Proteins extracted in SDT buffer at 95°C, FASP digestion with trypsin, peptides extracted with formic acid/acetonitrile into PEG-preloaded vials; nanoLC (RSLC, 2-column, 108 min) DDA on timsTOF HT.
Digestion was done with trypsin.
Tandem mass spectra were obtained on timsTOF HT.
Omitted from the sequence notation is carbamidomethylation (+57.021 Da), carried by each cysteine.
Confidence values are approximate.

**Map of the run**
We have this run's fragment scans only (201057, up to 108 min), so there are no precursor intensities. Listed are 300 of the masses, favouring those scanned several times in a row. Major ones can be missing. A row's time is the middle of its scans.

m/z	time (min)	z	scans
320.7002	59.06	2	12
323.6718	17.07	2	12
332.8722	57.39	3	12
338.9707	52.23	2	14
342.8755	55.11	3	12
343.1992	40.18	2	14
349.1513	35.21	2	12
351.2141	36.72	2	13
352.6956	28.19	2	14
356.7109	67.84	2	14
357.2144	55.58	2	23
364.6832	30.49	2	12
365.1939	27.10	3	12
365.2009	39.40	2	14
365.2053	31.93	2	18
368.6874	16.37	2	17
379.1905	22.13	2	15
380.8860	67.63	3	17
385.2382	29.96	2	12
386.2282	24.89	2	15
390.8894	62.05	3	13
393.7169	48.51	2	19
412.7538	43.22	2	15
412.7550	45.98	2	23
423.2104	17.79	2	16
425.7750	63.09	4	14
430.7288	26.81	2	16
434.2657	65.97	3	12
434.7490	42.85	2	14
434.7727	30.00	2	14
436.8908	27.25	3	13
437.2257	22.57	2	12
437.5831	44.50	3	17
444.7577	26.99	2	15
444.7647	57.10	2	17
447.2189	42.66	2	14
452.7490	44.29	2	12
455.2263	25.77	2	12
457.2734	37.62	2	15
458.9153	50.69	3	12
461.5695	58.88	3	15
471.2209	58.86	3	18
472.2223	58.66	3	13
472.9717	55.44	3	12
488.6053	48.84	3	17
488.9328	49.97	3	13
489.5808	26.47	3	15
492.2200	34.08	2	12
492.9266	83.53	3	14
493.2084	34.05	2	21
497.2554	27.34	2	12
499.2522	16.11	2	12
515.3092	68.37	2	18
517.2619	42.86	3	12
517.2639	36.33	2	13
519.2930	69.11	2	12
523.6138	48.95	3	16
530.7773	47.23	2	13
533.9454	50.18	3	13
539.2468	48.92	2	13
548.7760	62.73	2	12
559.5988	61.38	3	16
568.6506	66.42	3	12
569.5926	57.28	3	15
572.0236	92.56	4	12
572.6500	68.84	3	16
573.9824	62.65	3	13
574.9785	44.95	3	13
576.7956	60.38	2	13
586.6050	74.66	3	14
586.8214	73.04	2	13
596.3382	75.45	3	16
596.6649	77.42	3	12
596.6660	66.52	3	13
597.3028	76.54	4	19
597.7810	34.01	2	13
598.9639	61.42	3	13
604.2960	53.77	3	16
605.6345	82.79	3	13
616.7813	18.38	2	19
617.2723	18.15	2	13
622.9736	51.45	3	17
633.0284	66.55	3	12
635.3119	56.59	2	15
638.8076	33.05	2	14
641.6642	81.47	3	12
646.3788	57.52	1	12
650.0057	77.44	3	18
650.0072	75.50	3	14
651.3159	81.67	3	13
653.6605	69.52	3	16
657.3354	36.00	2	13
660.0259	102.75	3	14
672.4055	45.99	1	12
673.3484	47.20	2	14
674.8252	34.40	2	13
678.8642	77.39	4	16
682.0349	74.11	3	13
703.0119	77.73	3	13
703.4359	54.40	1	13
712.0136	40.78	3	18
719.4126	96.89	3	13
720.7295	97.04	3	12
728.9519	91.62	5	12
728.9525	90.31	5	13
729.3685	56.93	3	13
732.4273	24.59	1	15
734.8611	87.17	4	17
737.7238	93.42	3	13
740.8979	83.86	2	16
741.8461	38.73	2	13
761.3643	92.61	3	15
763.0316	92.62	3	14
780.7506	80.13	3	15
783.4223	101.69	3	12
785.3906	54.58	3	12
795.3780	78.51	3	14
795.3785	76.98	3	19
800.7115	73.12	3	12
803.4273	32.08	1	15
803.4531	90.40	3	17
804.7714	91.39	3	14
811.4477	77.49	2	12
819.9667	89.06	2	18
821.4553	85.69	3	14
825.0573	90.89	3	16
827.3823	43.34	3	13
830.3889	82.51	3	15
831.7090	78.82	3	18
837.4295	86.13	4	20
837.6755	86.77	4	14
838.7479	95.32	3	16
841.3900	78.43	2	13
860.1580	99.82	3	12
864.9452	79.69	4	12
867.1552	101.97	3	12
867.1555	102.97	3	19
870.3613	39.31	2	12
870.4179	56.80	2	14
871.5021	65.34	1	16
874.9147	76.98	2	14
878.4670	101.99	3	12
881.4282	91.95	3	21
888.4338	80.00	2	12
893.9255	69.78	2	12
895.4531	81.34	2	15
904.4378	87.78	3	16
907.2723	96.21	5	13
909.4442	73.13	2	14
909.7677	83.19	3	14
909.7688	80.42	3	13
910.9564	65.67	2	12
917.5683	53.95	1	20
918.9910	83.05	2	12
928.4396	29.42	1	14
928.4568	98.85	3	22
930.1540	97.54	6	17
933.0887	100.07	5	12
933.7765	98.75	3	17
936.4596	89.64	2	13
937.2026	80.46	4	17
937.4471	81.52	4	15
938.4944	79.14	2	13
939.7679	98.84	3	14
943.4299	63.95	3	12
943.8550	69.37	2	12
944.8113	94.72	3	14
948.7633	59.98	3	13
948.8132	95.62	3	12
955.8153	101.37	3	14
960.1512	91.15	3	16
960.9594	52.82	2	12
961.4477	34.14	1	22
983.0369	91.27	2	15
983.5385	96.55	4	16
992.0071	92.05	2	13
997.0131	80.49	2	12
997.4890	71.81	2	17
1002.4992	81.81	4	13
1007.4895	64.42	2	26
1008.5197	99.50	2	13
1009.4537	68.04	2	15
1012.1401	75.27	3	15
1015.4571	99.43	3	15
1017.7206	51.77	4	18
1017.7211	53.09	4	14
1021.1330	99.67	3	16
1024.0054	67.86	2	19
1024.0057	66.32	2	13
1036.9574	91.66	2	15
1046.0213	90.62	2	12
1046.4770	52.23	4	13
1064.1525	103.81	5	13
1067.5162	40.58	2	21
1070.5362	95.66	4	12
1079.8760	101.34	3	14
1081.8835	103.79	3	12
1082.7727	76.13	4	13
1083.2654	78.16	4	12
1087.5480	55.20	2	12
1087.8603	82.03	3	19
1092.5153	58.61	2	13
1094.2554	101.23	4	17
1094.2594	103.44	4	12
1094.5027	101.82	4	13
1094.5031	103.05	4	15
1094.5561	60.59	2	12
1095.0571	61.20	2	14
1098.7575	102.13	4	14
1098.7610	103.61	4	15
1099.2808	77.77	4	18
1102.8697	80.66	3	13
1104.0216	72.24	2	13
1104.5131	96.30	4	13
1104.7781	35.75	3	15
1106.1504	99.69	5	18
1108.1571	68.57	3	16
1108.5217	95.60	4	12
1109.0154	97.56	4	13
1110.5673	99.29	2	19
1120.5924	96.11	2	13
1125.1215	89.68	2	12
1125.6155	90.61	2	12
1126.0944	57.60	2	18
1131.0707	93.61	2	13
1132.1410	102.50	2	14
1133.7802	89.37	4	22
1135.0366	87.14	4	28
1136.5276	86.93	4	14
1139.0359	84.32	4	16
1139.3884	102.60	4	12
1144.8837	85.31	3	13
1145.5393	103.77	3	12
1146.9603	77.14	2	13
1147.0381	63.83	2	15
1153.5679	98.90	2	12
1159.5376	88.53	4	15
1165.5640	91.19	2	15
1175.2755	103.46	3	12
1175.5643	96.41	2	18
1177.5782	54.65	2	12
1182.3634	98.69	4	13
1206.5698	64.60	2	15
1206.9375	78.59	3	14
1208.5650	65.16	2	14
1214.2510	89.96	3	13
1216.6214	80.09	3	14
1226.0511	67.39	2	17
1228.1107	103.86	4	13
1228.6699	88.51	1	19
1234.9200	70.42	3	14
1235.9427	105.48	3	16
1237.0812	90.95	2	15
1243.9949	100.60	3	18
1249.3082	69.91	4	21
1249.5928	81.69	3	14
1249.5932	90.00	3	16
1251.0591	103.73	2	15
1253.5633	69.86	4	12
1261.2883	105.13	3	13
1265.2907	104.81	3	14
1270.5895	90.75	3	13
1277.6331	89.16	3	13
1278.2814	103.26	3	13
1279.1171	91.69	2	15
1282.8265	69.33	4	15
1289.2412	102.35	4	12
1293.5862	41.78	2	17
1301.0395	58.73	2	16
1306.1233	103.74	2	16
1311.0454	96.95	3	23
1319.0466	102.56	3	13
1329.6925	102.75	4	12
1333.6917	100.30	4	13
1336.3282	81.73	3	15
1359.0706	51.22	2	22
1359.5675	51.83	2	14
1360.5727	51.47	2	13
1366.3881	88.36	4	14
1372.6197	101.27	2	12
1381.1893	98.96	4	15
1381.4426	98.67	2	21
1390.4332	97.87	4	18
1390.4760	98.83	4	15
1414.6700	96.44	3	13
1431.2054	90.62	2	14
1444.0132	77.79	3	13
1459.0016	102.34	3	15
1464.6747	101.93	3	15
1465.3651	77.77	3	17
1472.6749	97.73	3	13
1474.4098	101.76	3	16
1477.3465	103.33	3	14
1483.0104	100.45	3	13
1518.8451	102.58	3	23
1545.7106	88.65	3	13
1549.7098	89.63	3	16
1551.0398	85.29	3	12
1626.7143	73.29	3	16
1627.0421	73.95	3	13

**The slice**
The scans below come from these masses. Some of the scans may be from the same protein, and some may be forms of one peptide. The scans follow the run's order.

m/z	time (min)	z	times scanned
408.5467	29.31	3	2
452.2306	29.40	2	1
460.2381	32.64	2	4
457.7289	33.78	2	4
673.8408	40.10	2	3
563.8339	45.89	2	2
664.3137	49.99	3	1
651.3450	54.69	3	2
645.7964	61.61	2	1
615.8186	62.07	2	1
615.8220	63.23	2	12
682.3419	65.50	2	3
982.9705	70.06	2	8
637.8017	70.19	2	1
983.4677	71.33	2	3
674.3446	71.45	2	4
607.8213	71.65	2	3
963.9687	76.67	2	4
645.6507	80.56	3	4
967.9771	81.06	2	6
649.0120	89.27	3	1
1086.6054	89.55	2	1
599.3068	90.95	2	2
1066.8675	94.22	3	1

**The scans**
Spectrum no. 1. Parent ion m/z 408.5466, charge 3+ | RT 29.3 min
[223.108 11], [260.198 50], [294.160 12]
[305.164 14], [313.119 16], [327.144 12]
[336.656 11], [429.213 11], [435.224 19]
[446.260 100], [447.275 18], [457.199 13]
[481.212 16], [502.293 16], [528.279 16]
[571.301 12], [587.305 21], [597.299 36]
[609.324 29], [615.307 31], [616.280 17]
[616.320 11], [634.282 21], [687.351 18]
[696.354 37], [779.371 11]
Best match: unknown

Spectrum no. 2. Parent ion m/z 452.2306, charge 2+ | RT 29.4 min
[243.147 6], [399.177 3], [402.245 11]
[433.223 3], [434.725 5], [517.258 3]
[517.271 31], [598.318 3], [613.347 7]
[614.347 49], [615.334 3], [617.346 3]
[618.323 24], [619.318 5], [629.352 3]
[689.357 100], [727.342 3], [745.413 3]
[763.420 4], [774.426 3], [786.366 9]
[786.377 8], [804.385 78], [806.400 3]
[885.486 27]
Best match: VDATDNLR
ID confidence: secure, 99%
Marked peaks:
402.25: y(3)
517.27: y(4)
618.32: y(5)
689.36: y(6)
786.38: y(7)-H2O
804.39: y(7)

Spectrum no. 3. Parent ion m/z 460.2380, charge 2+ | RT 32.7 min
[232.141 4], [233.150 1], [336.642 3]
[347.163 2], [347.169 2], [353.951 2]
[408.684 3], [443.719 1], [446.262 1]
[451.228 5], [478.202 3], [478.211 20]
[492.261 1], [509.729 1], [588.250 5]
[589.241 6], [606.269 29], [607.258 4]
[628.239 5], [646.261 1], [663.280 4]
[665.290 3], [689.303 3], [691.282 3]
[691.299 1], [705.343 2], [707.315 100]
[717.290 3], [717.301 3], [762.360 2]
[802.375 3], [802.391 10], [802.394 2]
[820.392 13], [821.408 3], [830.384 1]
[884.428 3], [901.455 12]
Best match: VITAGCGNK
ID confidence: secure, 98%
Marked peaks:
451.23: prec-H2O++
478.21: y(4)
589.24: y(6)-NH3
606.27: y(6)
689.30: y(7)-H2O
707.32: y(7)
802.39: y(8)-H2O
820.39: y(8)

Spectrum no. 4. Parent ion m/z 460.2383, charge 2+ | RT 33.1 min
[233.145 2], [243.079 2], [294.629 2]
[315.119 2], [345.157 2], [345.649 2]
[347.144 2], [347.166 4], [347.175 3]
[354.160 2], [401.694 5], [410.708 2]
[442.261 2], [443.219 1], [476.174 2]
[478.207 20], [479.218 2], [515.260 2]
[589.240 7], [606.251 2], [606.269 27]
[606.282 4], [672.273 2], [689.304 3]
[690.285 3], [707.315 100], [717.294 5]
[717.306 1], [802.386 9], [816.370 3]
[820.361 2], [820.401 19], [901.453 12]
The same precursor as scan 3 and at about the same time. Recurring here: that scan's y(4), y(6), y(7) and y(8).
Best match: VITAGCGNK
ID confidence: secure, 99%
Marked peaks:
345.16: y(7)-H2O++
345.65: y(7)-NH3++
354.16: y(7)++
401.69: y(8)-H2O++
410.71: y(8)++
442.26: b(5)
478.21: y(4)
589.24: y(6)-NH3
606.27: y(6)
689.30: y(7)-H2O
690.29: y(7)-NH3
707.32: y(7)
802.39: y(8)-H2O
820.40: y(8)

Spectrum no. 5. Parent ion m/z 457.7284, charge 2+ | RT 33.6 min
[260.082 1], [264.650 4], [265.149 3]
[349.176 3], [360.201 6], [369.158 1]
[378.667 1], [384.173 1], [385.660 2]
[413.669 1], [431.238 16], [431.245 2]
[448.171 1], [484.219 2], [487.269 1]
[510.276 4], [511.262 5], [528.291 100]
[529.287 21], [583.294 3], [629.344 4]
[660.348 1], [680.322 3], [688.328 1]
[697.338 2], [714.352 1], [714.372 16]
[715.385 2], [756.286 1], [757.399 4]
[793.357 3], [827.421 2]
Best match: EAWPAGQR
ID confidence: secure, 99%
Marked peaks:
264.65: y(5)++
349.18: y(6)-NH3++
360.20: y(3)
369.16: b(3)-H2O
431.24: y(4)
484.22: b(4)
511.26: y(5)-NH3
528.29: y(5)
697.34: y(6)-NH3
714.37: y(6)

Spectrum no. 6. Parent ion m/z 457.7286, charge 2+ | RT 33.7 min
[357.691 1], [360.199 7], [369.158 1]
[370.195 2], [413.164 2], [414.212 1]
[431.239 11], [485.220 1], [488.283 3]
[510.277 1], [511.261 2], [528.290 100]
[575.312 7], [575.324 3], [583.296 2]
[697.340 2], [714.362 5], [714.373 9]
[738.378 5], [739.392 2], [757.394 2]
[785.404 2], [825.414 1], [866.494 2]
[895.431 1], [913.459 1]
The same precursor as scan 5 and at about the same time. The peaks in common include scan 5's y(3), y(4), y(5) and y(6).
Best match: EAWPAGQR
ID confidence: secure, 99%
Marked peaks:
357.69: y(6)++
360.20: y(3)
369.16: b(3)-H2O
414.21: y(4)-NH3
431.24: y(4)
511.26: y(5)-NH3
528.29: y(5)
697.34: y(6)-NH3
714.37: y(6)
785.40: y(7)

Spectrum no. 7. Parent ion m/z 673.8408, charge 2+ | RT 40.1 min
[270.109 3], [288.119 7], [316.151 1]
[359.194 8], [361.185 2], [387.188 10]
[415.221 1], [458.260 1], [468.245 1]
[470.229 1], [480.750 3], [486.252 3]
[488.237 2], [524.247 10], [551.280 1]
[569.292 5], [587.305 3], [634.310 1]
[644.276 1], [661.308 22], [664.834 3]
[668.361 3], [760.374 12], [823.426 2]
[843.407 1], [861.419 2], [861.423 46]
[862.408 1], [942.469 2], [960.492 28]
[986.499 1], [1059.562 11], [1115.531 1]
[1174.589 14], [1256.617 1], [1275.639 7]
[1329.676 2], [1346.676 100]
Best match: ATDVVTVHYEGR
ID confidence: secure, 99%
Marked peaks:
270.11: b(3)-H2O
288.12: b(3)
316.15: internal-TDV
359.19: a(4)
361.19: y(3)
387.19: b(4)
415.22: internal-TDVV
458.26: a(5)
468.25: b(5)-H2O
480.75: y(8)++
486.25: b(5)
524.25: y(4)
569.29: b(6)-H2O
587.31: b(6)
644.28: y(5)-NH3
661.31: y(5)
664.83: prec-H2O++
668.36: b(7)-H2O
760.37: y(6)
823.43: b(8)
843.41: y(7)-H2O
861.42: y(7)
960.49: y(8)
986.50: b(9)
1059.56: y(9)
1115.53: b(10)
1174.59: y(10)
1275.64: y(11)
1346.68: prec

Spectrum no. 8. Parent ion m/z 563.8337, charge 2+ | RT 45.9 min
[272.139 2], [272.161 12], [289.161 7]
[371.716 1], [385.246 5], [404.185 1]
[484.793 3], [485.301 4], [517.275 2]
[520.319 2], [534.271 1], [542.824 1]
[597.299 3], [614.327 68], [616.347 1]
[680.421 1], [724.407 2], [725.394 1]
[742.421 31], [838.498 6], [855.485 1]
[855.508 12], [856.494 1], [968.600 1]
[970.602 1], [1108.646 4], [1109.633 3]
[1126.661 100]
Best match: SALLKPLDNR
ID confidence: secure, 99%
Marked peaks:
272.14: y(2)-NH3
272.16: b(3)
289.16: y(2)
371.72: y(6)++
385.25: b(4)
404.19: y(3)
484.79: y(8)++
517.28: y(4)
520.32: y(9)++
597.30: y(5)-NH3
614.33: y(5)
724.41: y(6)-H2O
725.39: y(6)-NH3
742.42: y(6)
838.50: b(8)
855.51: y(7)
968.60: y(8)
1126.66: prec

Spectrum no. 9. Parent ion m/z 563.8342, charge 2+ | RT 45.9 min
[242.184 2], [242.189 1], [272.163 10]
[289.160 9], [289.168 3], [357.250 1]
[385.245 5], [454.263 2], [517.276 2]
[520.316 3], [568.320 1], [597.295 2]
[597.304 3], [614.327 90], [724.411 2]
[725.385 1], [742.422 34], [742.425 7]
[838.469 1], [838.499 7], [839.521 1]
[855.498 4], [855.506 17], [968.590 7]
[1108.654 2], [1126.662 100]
Same precursor as scan 8 and at about the same time. Recurring here: that scan's b(8), y(2), y(4), y(5), y(6), y(7), y(8) and y(9)++.
Best match: SALLKPLDNR
ID confidence: secure, 99%
Marked peaks:
242.19: internal-LK
272.16: b(3)
289.16: y(2)
357.25: a(4)
385.25: b(4)
517.28: y(4)
520.32: y(9)++
597.30: y(5)-NH3
614.33: y(5)
724.41: y(6)-H2O
742.42: y(6)
838.50: b(8)
855.51: y(7)
968.59: y(8)
1126.66: prec

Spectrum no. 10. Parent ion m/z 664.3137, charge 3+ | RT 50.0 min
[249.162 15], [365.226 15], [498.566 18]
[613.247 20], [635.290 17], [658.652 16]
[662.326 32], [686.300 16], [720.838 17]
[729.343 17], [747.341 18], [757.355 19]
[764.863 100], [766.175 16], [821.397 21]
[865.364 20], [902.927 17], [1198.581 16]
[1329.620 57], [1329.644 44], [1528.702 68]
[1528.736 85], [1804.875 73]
Best match: ADYLAQMNQQGSGTLEHK
ID confidence: probable, 90%
Marked peaks:
658.65: prec-NH3+++
662.33: b(6)
720.84: y(13)-NH3++
729.34: y(13)++
764.86: y(14)++
821.40: y(15)++
902.93: y(16)++
1198.58: y(11)
1329.62: y(12)
1528.70: y(14)
1804.88: y(16)

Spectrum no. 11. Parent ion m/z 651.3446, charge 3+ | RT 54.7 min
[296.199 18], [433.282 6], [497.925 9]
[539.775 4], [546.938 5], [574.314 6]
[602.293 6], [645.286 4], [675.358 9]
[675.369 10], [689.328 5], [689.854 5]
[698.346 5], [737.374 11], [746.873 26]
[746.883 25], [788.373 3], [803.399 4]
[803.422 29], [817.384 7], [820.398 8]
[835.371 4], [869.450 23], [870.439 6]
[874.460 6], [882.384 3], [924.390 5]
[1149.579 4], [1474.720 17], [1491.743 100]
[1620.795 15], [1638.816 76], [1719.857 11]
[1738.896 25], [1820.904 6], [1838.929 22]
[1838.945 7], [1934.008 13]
Best match: LTVFPDKNYAQTEQAVK
ID confidence: secure, 99%
Marked peaks:
296.20: b(3)-H2O
539.78: b(9)++
546.94: y(14)+++
574.31: y(5)
675.37: y(6)
689.33: y(12)-NH3++
689.85: b(12)++
737.37: y(13)-H2O++
803.42: y(7)
869.45: y(15)++
874.46: y(8)
1149.58: b(10)
1474.72: y(13)-NH3
1491.74: y(13)
1620.80: y(14)-H2O
1638.82: y(14)
1719.86: y(15)-H2O
1820.90: y(16)-H2O
1838.93: y(16)

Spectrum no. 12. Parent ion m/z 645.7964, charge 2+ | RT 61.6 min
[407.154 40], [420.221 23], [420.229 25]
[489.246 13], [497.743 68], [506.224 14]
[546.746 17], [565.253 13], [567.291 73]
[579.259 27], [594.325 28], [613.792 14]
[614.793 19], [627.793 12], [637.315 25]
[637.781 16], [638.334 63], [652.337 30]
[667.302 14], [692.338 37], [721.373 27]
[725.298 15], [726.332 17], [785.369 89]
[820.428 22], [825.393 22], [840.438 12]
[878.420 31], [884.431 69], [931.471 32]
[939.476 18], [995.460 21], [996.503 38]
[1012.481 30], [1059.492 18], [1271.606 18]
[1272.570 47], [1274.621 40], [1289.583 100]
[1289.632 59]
Best match: YDQVM[Oxidation]AFSWK
ID confidence: secure, 99%
Marked peaks:
407.15: b(3)
420.22: y(3)
497.74: y(8)-H2O++
506.22: b(4)
567.29: y(4)
613.79: prec-CH4SO++
638.33: y(5)
785.37: y(6)
820.43: y(7)-CH4SO
884.43: y(7)
995.46: y(8)-NH3
1012.48: y(8)

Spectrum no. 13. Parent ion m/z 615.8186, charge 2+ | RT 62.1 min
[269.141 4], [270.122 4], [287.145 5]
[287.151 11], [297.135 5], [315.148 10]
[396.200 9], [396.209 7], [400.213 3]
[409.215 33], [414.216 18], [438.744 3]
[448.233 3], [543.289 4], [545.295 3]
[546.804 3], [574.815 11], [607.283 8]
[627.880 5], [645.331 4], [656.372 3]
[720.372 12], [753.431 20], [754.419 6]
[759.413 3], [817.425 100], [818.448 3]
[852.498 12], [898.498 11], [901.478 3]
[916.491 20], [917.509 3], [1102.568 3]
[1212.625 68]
Best match: QWVPLVM[Oxidation]EGR
ID confidence: secure, 99%
Marked peaks:
287.15: a(2)
297.14: b(2)-H2O
315.15: b(2)
396.20: b(3)-H2O
400.21: y(7)-H2O++
409.22: y(7)++
414.22: b(3)
543.29: y(5)-CH4SO
607.28: y(5)
656.37: y(6)-CH4SO
720.37: y(6)
753.43: y(7)-CH4SO
817.43: y(7)
852.50: y(8)-CH4SO
916.49: y(8)
1102.57: y(9)

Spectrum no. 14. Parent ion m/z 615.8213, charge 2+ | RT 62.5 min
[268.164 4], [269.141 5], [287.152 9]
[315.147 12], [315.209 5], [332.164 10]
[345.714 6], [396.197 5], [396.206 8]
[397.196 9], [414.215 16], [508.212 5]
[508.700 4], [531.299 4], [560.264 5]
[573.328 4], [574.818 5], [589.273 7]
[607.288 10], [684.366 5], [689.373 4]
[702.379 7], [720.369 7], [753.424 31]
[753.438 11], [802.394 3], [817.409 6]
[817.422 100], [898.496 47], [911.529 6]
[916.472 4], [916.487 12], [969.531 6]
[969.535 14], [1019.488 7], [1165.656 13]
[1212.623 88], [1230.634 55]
Same precursor as scan 13 and at about the same time. The peaks in common include that scan's b(2), b(3), y(5), y(6), y(7) and y(8).
Best match: QWVPLVM[Oxidation]EGR
ID confidence: secure, 99%
Marked peaks:
287.15: a(2)
315.15: b(2)
396.21: b(3)-H2O
414.22: b(3)
508.21: y(4)
589.27: y(5)-H2O
607.29: y(5)
720.37: y(6)
753.42: y(7)-CH4SO
817.42: y(7)
898.50: y(8)-H2O
916.49: y(8)
1230.63: prec

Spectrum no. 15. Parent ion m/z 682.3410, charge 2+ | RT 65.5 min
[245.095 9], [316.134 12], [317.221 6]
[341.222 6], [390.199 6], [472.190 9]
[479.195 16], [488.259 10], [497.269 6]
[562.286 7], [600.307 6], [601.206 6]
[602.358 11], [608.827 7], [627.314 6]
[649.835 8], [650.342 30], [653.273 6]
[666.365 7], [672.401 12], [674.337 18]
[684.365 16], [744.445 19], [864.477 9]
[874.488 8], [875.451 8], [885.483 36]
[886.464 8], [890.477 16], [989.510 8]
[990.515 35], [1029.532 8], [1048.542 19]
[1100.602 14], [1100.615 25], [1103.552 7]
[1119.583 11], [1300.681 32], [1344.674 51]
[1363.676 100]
Best match: M[Oxidation]PAYPWLVENK
ID confidence: secure, 99%
Marked peaks:
245.10: b(2)
316.13: b(3)
390.20: y(3)
479.20: b(4)
600.31: y(10)-NH3++
602.36: y(5)
608.83: y(10)++
650.34: prec-CH4SO++
885.48: y(7)
1048.54: y(8)
1119.58: y(9)
1363.68: prec

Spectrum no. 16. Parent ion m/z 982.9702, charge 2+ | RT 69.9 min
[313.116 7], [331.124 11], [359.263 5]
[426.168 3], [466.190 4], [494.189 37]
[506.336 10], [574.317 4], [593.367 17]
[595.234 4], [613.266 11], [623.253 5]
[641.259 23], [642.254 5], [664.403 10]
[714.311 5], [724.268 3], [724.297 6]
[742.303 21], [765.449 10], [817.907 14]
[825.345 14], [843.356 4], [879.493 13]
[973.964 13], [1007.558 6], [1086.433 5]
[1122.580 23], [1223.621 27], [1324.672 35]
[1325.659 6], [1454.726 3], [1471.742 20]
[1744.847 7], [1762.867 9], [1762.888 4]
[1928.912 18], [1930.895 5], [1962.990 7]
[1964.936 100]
Best match: DSQYFTTDQNTASFLVK
ID confidence: secure, 99%
Marked peaks:
313.12: b(3)-H2O
331.12: b(3)
359.26: y(3)
466.19: a(4)
494.19: b(4)
506.34: y(4)
593.37: y(5)
613.27: a(5)
623.25: b(5)-H2O
641.26: b(5)
664.40: y(6)
714.31: a(6)
724.30: b(6)-H2O
742.30: b(6)
765.45: y(7)
817.91: y(14)++
825.35: b(7)-H2O
843.36: b(7)
879.49: y(8)
973.96: prec-H2O++
1007.56: y(9)
1086.43: b(9)
1122.58: y(10)
1223.62: y(11)
1324.67: y(12)
1454.73: y(13)-NH3
1471.74: y(13)
1744.85: y(15)-H2O
1762.87: y(15)
1964.94: prec

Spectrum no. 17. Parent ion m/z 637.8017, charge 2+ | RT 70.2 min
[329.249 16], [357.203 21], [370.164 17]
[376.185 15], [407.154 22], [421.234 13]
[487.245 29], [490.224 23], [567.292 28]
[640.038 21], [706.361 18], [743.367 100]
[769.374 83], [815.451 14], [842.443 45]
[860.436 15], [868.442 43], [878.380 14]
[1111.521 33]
Against scan 12, this peptide measures about 15.99 Da lighter. The peaks in common include that scan's b(3) and y(4). Shifted by that mass: scan 12's y(6) to 769.37, y(7) to 868.44.
Best match: YDQVMAFSWK
ID confidence: probable, 90%
Marked peaks:
376.19: y(6)-H2O++
407.15: b(3)
567.29: y(4)
769.37: y(6)
868.44: y(7)
1111.52: y(9)

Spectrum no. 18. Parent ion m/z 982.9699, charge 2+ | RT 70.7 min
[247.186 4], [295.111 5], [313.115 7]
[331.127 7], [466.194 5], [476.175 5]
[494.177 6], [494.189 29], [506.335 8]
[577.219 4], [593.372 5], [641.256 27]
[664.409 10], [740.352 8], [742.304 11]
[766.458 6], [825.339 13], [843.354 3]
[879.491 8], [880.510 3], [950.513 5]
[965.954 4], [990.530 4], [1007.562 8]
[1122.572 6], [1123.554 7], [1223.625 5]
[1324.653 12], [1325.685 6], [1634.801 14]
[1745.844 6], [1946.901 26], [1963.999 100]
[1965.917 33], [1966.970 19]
The same precursor as scan 16. The peaks in common include that scan's y(4), y(5), y(6), y(8), y(9), y(10), y(11) and y(12).
Best match: DSQYFTTDQNTASFLVK
ID confidence: secure, 99%
Marked peaks:
313.12: b(3)-H2O
331.13: b(3)
466.19: a(4)
476.18: b(4)-H2O
494.19: b(4)
506.34: y(4)
593.37: y(5)
641.26: b(5)
664.41: y(6)
742.30: b(6)
825.34: b(7)-H2O
843.35: b(7)
879.49: y(8)
990.53: y(9)-NH3
1007.56: y(9)
1122.57: y(10)
1223.63: y(11)
1324.65: y(12)
1634.80: y(14)
1745.84: y(15)-NH3

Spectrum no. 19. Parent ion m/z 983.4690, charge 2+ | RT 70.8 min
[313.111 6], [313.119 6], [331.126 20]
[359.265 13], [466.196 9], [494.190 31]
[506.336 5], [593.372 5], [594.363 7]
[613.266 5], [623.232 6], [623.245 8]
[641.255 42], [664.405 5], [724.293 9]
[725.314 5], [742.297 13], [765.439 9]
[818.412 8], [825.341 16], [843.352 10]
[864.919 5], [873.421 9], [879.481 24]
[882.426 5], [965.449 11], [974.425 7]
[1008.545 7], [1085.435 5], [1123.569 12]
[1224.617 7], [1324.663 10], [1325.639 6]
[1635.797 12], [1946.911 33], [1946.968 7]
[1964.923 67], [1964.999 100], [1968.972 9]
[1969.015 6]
Compared with scan 16, the neutral mass is about 1.00 Da heavier. The peaks in common include scan 16's b(6), b(7), y(3), y(4), y(5), y(6), y(7) and y(8). Moved by the same mass, divided by the ion's charge: scan 16's y(9) to 1008.55, y(10) to 1123.57, y(11) to 1224.62, y(14)++ to 818.41.
Best match: DSQYFTTDQ[Deamidated]NTASFLVK
ID confidence: favoured, 65%
Other contenders: DSQYFTTDQN[Deamidated]TASFLVK (outside chance, 25%)
The site of the modification is ambiguous.
Marked peaks for the first candidate:
313.11: b(3)-H2O
331.13: b(3)
359.27: y(3)
466.20: a(4)
494.19: b(4)
506.34: y(4)
593.37: y(5)
613.27: a(5)
623.25: b(5)-H2O
641.26: b(5)
664.41: y(6)
724.29: b(6)-H2O
742.30: b(6)
765.44: y(7)
818.41: y(14)++
825.34: b(7)-H2O
843.35: b(7)
873.42: y(15)-H2O++
879.48: y(8)
882.43: y(15)++
1008.55: y(9)
1123.57: y(10)
1224.62: y(11)
1325.64: y(12)
1635.80: y(14)

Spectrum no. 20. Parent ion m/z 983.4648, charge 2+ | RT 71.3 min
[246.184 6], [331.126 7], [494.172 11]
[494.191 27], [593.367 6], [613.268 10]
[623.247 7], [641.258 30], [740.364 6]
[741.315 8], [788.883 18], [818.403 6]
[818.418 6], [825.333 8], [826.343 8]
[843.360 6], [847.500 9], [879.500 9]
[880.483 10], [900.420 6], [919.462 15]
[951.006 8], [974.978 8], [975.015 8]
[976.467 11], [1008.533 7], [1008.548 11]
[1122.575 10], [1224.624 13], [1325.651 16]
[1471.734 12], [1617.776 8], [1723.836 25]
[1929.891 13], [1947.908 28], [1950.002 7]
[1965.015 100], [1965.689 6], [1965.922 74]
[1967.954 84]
Relative to scan 16, the neutral mass is about 0.99 Da heavier. Recurring here: scan 16's b(3), b(4), b(5), b(7) and y(5). Moved by the same mass, divided by the ion's charge: scan 16's y(8) to 880.48, y(9) to 1008.53, y(11) to 1224.62, y(12) to 1325.65, y(14)++ to 818.40.
Best match: DSQYFTTDQN[Deamidated]TASFLVK
ID confidence: favoured, 75%
Other contenders: DSQYFTTDQ[Deamidated]NTASFLVK (outside chance, 20%)
The site of the modification is ambiguous.
Marked peaks for the first candidate:
246.18: y(2)
331.13: b(3)
494.19: b(4)
593.37: y(5)
613.27: a(5)
623.25: b(5)-H2O
641.26: b(5)
818.40: y(14)++
825.33: b(7)-H2O
826.34: b(7)-NH3
843.36: b(7)
880.48: y(8)
1008.53: y(9)
1224.62: y(11)
1325.65: y(12)
1617.78: y(14)-H2O
1965.92: prec

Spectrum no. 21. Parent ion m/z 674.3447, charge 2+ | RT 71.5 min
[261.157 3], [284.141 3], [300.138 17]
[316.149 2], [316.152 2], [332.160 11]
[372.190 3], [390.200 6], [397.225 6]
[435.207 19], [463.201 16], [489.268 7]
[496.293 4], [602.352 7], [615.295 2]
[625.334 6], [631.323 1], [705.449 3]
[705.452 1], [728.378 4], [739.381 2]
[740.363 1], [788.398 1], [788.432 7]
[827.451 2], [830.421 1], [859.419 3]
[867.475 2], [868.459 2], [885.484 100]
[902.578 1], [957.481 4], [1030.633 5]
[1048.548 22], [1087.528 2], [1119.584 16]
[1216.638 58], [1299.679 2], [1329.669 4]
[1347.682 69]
Compared with scan 15, the neutral mass is about 15.99 Da lighter. Recurring here: that scan's y(3), y(5), y(7), y(8) and y(9). Moved by the same mass: that scan's b(3) to 300.14, b(4) to 463.20.
Best match: MPAYPWLVENK
ID confidence: secure, 99%
Marked peaks:
261.16: y(2)
284.14: internal-PW
300.14: b(3)
332.16: internal-PAY
372.19: y(3)-H2O
390.20: y(3)
397.23: internal-PWL
435.21: a(4)
463.20: b(4)
489.27: y(4)
496.29: internal-PWLV
602.35: y(5)
615.30: internal-PAYPW
625.33: internal-PWLVE
728.38: internal-PAYPWL
739.38: internal-PWLVEN
788.43: y(6)
859.42: b(7)
867.48: y(7)-H2O
868.46: y(7)-NH3
885.48: y(7)
1048.55: y(8)
1087.53: b(9)
1119.58: y(9)
1216.64: y(10)
1347.68: prec

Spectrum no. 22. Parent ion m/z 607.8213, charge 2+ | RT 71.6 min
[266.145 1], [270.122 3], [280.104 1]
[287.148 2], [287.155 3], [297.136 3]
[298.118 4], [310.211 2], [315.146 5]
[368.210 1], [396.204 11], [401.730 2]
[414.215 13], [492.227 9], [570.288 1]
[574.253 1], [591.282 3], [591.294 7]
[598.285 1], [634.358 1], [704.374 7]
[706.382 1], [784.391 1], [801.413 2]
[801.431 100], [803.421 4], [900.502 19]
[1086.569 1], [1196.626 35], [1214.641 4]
Compared with scan 13, this peptide measures about 15.99 Da lighter. Shared peaks include that scan's b(2) and b(3). Moved by the same mass: scan 13's y(5) to 591.29, y(6) to 704.37, y(7) to 801.43, y(8) to 900.50.
Best match: QWVPLVMEGR
ID confidence: secure, 99%
Marked peaks:
287.15: a(2)
297.14: b(2)-H2O
298.12: b(2)-NH3
310.21: internal-VPL
315.15: b(2)
396.20: b(3)-H2O
414.22: b(3)
492.23: y(4)
591.29: y(5)
704.37: y(6)
801.43: y(7)
900.50: y(8)
1214.64: prec

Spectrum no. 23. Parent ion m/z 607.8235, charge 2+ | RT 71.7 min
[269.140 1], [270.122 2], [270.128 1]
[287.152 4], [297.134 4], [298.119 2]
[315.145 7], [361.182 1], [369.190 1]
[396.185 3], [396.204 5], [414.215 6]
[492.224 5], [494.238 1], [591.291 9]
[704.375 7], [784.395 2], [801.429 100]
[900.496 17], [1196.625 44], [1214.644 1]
The same precursor as scan 22 and at about the same time. The peaks in common include scan 22's b(2), b(3), y(4), y(5), y(6), y(7) and y(8).
Best match: QWVPLVMEGR
ID confidence: secure, 99%
Marked peaks:
287.15: a(2)
297.13: b(2)-H2O
298.12: b(2)-NH3
315.15: b(2)
361.18: y(3)
396.20: b(3)-H2O
414.22: b(3)
492.22: y(4)
494.24: b(4)-NH3
591.29: y(5)
704.38: y(6)
784.40: y(7)-NH3
801.43: y(7)
900.50: y(8)

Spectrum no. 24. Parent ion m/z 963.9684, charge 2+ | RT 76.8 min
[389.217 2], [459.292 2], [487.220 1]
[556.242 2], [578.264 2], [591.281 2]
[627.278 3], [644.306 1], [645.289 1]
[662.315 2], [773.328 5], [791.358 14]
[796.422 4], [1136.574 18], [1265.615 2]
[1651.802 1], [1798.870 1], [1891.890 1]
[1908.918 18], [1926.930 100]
Best match: QFLDSAEPGWSSYLQAK
ID confidence: secure, 99%
Marked peaks:
389.22: b(3)
459.29: y(4)
487.22: b(4)-NH3
591.28: b(5)
644.31: b(6)-H2O
645.29: b(6)-NH3
662.32: b(6)
791.36: b(7)
796.42: y(7)
1136.57: y(10)
1265.62: y(11)
1651.80: y(15)
1798.87: y(16)
1926.93: prec

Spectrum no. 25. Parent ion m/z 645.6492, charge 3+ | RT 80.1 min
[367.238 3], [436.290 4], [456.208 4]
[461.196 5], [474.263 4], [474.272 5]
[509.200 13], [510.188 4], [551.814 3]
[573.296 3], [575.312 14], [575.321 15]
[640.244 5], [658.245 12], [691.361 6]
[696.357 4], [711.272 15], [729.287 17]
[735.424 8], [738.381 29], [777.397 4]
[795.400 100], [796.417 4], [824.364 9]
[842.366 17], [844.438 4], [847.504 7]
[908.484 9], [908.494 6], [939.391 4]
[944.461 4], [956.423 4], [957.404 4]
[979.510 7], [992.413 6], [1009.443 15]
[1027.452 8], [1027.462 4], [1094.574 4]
Best match: EPDNAMALNALGYTLADR
ID confidence: secure, 99%
Marked peaks:
474.26: y(4)
509.20: b(5)-H2O
510.19: b(5)-NH3
575.31: y(5)
640.24: b(6)-H2O
658.25: b(6)
696.36: y(13)-NH3++
711.27: b(7)-H2O
729.29: b(7)
738.38: y(6)
777.40: y(7)-H2O
795.40: y(7)
824.36: b(8)-H2O
842.37: b(8)
908.48: y(8)
939.39: b(9)-NH3
956.42: b(9)
979.51: y(9)
1009.44: b(10)-H2O
1027.45: b(10)

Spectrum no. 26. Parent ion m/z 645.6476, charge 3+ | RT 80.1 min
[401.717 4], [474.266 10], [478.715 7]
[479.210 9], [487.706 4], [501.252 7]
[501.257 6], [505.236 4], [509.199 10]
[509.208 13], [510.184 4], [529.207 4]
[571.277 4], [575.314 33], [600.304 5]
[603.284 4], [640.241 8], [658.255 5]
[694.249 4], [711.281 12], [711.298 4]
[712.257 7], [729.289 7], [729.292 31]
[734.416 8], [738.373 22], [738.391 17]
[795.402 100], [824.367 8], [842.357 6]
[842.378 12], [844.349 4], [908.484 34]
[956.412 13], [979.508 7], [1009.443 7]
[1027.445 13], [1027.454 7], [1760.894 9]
Same precursor as scan 25 and at about the same time. Recurring here: scan 25's b(9), b(10), y(4), y(5), y(6), y(7), y(8) and y(9).
Best match: EPDNAMALNALGYTLADR
ID confidence: secure, 99%
Marked peaks:
474.27: y(4)
509.20: b(5)-H2O
510.18: b(5)-NH3
529.21: internal-PDNAM
575.31: y(5)
640.24: b(6)-H2O
658.26: b(6)
711.28: b(7)-H2O
712.26: b(7)-NH3
729.29: b(7)
738.37: y(6)
795.40: y(7)
824.37: b(8)-H2O
842.38: b(8)
908.48: y(8)
956.41: b(9)
979.51: y(9)
1009.44: b(10)-H2O
1027.45: b(10)

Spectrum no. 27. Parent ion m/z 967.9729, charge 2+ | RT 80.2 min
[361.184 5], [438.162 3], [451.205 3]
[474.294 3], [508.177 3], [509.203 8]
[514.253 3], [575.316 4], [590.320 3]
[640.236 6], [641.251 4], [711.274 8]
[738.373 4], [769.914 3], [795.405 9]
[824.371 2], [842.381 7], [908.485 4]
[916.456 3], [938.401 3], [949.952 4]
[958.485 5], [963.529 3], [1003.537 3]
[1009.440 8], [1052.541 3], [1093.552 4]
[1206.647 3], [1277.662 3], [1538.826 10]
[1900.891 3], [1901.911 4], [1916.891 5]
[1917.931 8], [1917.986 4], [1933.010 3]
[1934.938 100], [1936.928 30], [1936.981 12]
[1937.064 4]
The same neutral mass as scan 25, in a different charge state and at about the same time. Recurring here: scan 25's b(8), y(5), y(6), y(7) and y(8).
Best match: EPDNAMALNALGYTLADR
ID confidence: probable, 90%
Marked peaks:
361.18: y(3)
438.16: b(4)-H2O
509.20: b(5)-H2O
575.32: y(5)
640.24: b(6)-H2O
711.27: b(7)-H2O
738.37: y(6)
795.41: y(7)
824.37: b(8)-H2O
842.38: b(8)
908.49: y(8)
938.40: b(9)-H2O
1009.44: b(10)-H2O
1093.55: y(10)
1206.65: y(11)
1277.66: y(12)
1934.94: prec

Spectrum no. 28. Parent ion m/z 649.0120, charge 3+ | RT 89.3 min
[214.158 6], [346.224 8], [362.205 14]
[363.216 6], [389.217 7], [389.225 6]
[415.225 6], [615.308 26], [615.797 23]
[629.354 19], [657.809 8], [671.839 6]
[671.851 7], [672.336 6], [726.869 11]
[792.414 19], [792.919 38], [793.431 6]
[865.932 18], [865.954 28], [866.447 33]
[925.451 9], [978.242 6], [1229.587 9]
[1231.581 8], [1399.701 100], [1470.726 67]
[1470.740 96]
Best match: TLFIAGIGAEDLDHFGIR
ID confidence: probable, 90%
Marked peaks:
362.21: b(3)
389.22: internal-FIAG
615.31: y(11)++
629.35: y(5)
671.84: y(12)++
672.34: y(12)++ 13C
726.87: y(14)-H2O++
792.41: y(15)++
865.95: y(16)++
1229.59: y(11)
1399.70: y(13)
1470.74: y(14)

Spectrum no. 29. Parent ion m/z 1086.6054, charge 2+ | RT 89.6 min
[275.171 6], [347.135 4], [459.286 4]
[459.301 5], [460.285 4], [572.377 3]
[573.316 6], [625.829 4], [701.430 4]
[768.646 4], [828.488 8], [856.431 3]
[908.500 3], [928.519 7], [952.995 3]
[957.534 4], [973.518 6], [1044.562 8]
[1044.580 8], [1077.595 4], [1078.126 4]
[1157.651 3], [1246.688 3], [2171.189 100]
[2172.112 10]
Best match: LLMSQIELSLSEQQLALQK
ID confidence: secure, 99%
Marked peaks:
275.17: y(2)
347.14: internal-MSQ
459.29: y(4)
572.38: y(5)
828.49: y(7)
928.52: b(8)
957.53: y(8)
973.52: y(17)++
1044.56: y(9)
1077.60: prec-H2O++
1157.65: y(10)

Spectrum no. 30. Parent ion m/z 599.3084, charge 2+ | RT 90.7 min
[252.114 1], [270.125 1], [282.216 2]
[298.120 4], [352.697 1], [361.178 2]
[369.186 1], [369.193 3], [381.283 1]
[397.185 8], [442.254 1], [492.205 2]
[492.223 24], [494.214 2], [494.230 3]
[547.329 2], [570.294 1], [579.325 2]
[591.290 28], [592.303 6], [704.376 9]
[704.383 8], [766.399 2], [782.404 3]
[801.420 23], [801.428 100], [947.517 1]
Against scan 22, the neutral mass is about 17.03 Da lighter. Recurring here: scan 22's y(4), y(5), y(6) and y(7). Shifted by that mass: that scan's b(2) to 298.12, b(3) to 397.19.
Best match: [Gln->pyro-Glu]-QWVPLVMEGR
ID confidence: secure, 99%
Marked peaks:
270.13: a(2)
298.12: b(2)
352.70: y(6)++
361.18: y(3)
369.19: a(3)
397.19: b(3)
492.22: y(4)
570.29: internal-PLVME
591.29: y(5)
704.38: y(6)
801.43: y(7)

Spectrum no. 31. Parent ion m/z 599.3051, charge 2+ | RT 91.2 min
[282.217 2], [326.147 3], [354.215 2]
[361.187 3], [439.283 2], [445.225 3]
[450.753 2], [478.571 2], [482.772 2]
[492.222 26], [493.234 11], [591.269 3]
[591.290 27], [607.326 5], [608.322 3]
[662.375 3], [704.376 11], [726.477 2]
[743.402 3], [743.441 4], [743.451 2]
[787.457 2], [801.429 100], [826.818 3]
The same precursor as scan 30 and at about the same time. Shared peaks include that scan's y(3), y(4), y(5), y(6) and y(7).
Best match: [Gln->pyro-Glu]-QWVPLVMEGR
ID confidence: probable, 90%
Marked peaks:
361.19: y(3)
450.75: y(8)++
492.22: y(4)
591.29: y(5)
607.33: b(5)
704.38: y(6)
801.43: y(7)

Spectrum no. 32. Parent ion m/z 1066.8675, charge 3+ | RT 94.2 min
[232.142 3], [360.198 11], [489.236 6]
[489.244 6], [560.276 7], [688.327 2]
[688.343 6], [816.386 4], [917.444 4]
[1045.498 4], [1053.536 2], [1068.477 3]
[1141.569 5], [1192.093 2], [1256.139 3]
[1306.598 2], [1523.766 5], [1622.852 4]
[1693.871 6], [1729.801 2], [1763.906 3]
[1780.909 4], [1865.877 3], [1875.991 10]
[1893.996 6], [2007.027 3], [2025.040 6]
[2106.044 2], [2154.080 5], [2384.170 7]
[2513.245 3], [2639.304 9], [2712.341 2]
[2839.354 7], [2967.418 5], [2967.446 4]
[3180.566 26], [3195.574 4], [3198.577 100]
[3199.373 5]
Best match: TLTHQTALSEQLAEVASLMEQTQQAEQGR
ID confidence: secure, 99%
Marked peaks:
232.14: y(2)
360.20: y(3)
489.24: y(4)
560.28: y(5)
688.34: y(6)
816.39: y(7)
917.44: y(8)
1045.50: y(9)
1141.57: b(21)++
1192.09: b(22)++
1256.14: b(23)++
1523.77: b(14)
1622.85: b(15)
1693.87: b(16)
1763.91: b(17)-NH3
1780.91: b(17)
1875.99: b(18)-H2O
1894.00: b(18)
2007.03: b(19)-H2O
2025.04: b(19)
2154.08: b(20)
2639.30: b(24)
2839.35: b(26)
2967.42: y(27)-NH3
2967.45: b(27)
3198.58: prec

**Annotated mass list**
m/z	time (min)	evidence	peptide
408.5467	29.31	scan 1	unknown
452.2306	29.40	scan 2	VDATDNLR
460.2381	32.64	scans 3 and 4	VITAGCGNK
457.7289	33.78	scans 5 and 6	EAWPAGQR
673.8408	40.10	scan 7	ATDVVTVHYEGR
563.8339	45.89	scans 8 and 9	SALLKPLDNR
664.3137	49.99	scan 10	ADYLAQMNQQGSGTLEHK
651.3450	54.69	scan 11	LTVFPDKNYAQTEQAVK
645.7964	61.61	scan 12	YDQVM[Oxidation]AFSWK
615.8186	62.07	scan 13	QWVPLVM[Oxidation]EGR
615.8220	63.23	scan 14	QWVPLVM[Oxidation]EGR
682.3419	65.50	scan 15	M[Oxidation]PAYPWLVENK
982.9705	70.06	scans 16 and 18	DSQYFTTDQNTASFLVK
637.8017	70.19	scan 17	YDQVMAFSWK
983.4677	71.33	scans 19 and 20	DSQYFTTDQN[Deamidated]TASFLVK (site uncertain)
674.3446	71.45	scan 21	MPAYPWLVENK
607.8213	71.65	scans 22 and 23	QWVPLVMEGR
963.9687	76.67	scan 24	QFLDSAEPGWSSYLQAK
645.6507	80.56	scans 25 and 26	EPDNAMALNALGYTLADR
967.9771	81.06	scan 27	EPDNAMALNALGYTLADR
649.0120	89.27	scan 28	TLFIAGIGAEDLDHFGIR
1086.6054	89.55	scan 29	LLMSQIELSLSEQQLALQK
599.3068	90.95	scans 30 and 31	[Gln->pyro-Glu]-QWVPLVMEGR
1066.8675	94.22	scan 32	TLTHQTALSEQLAEVASLMEQTQQAEQGR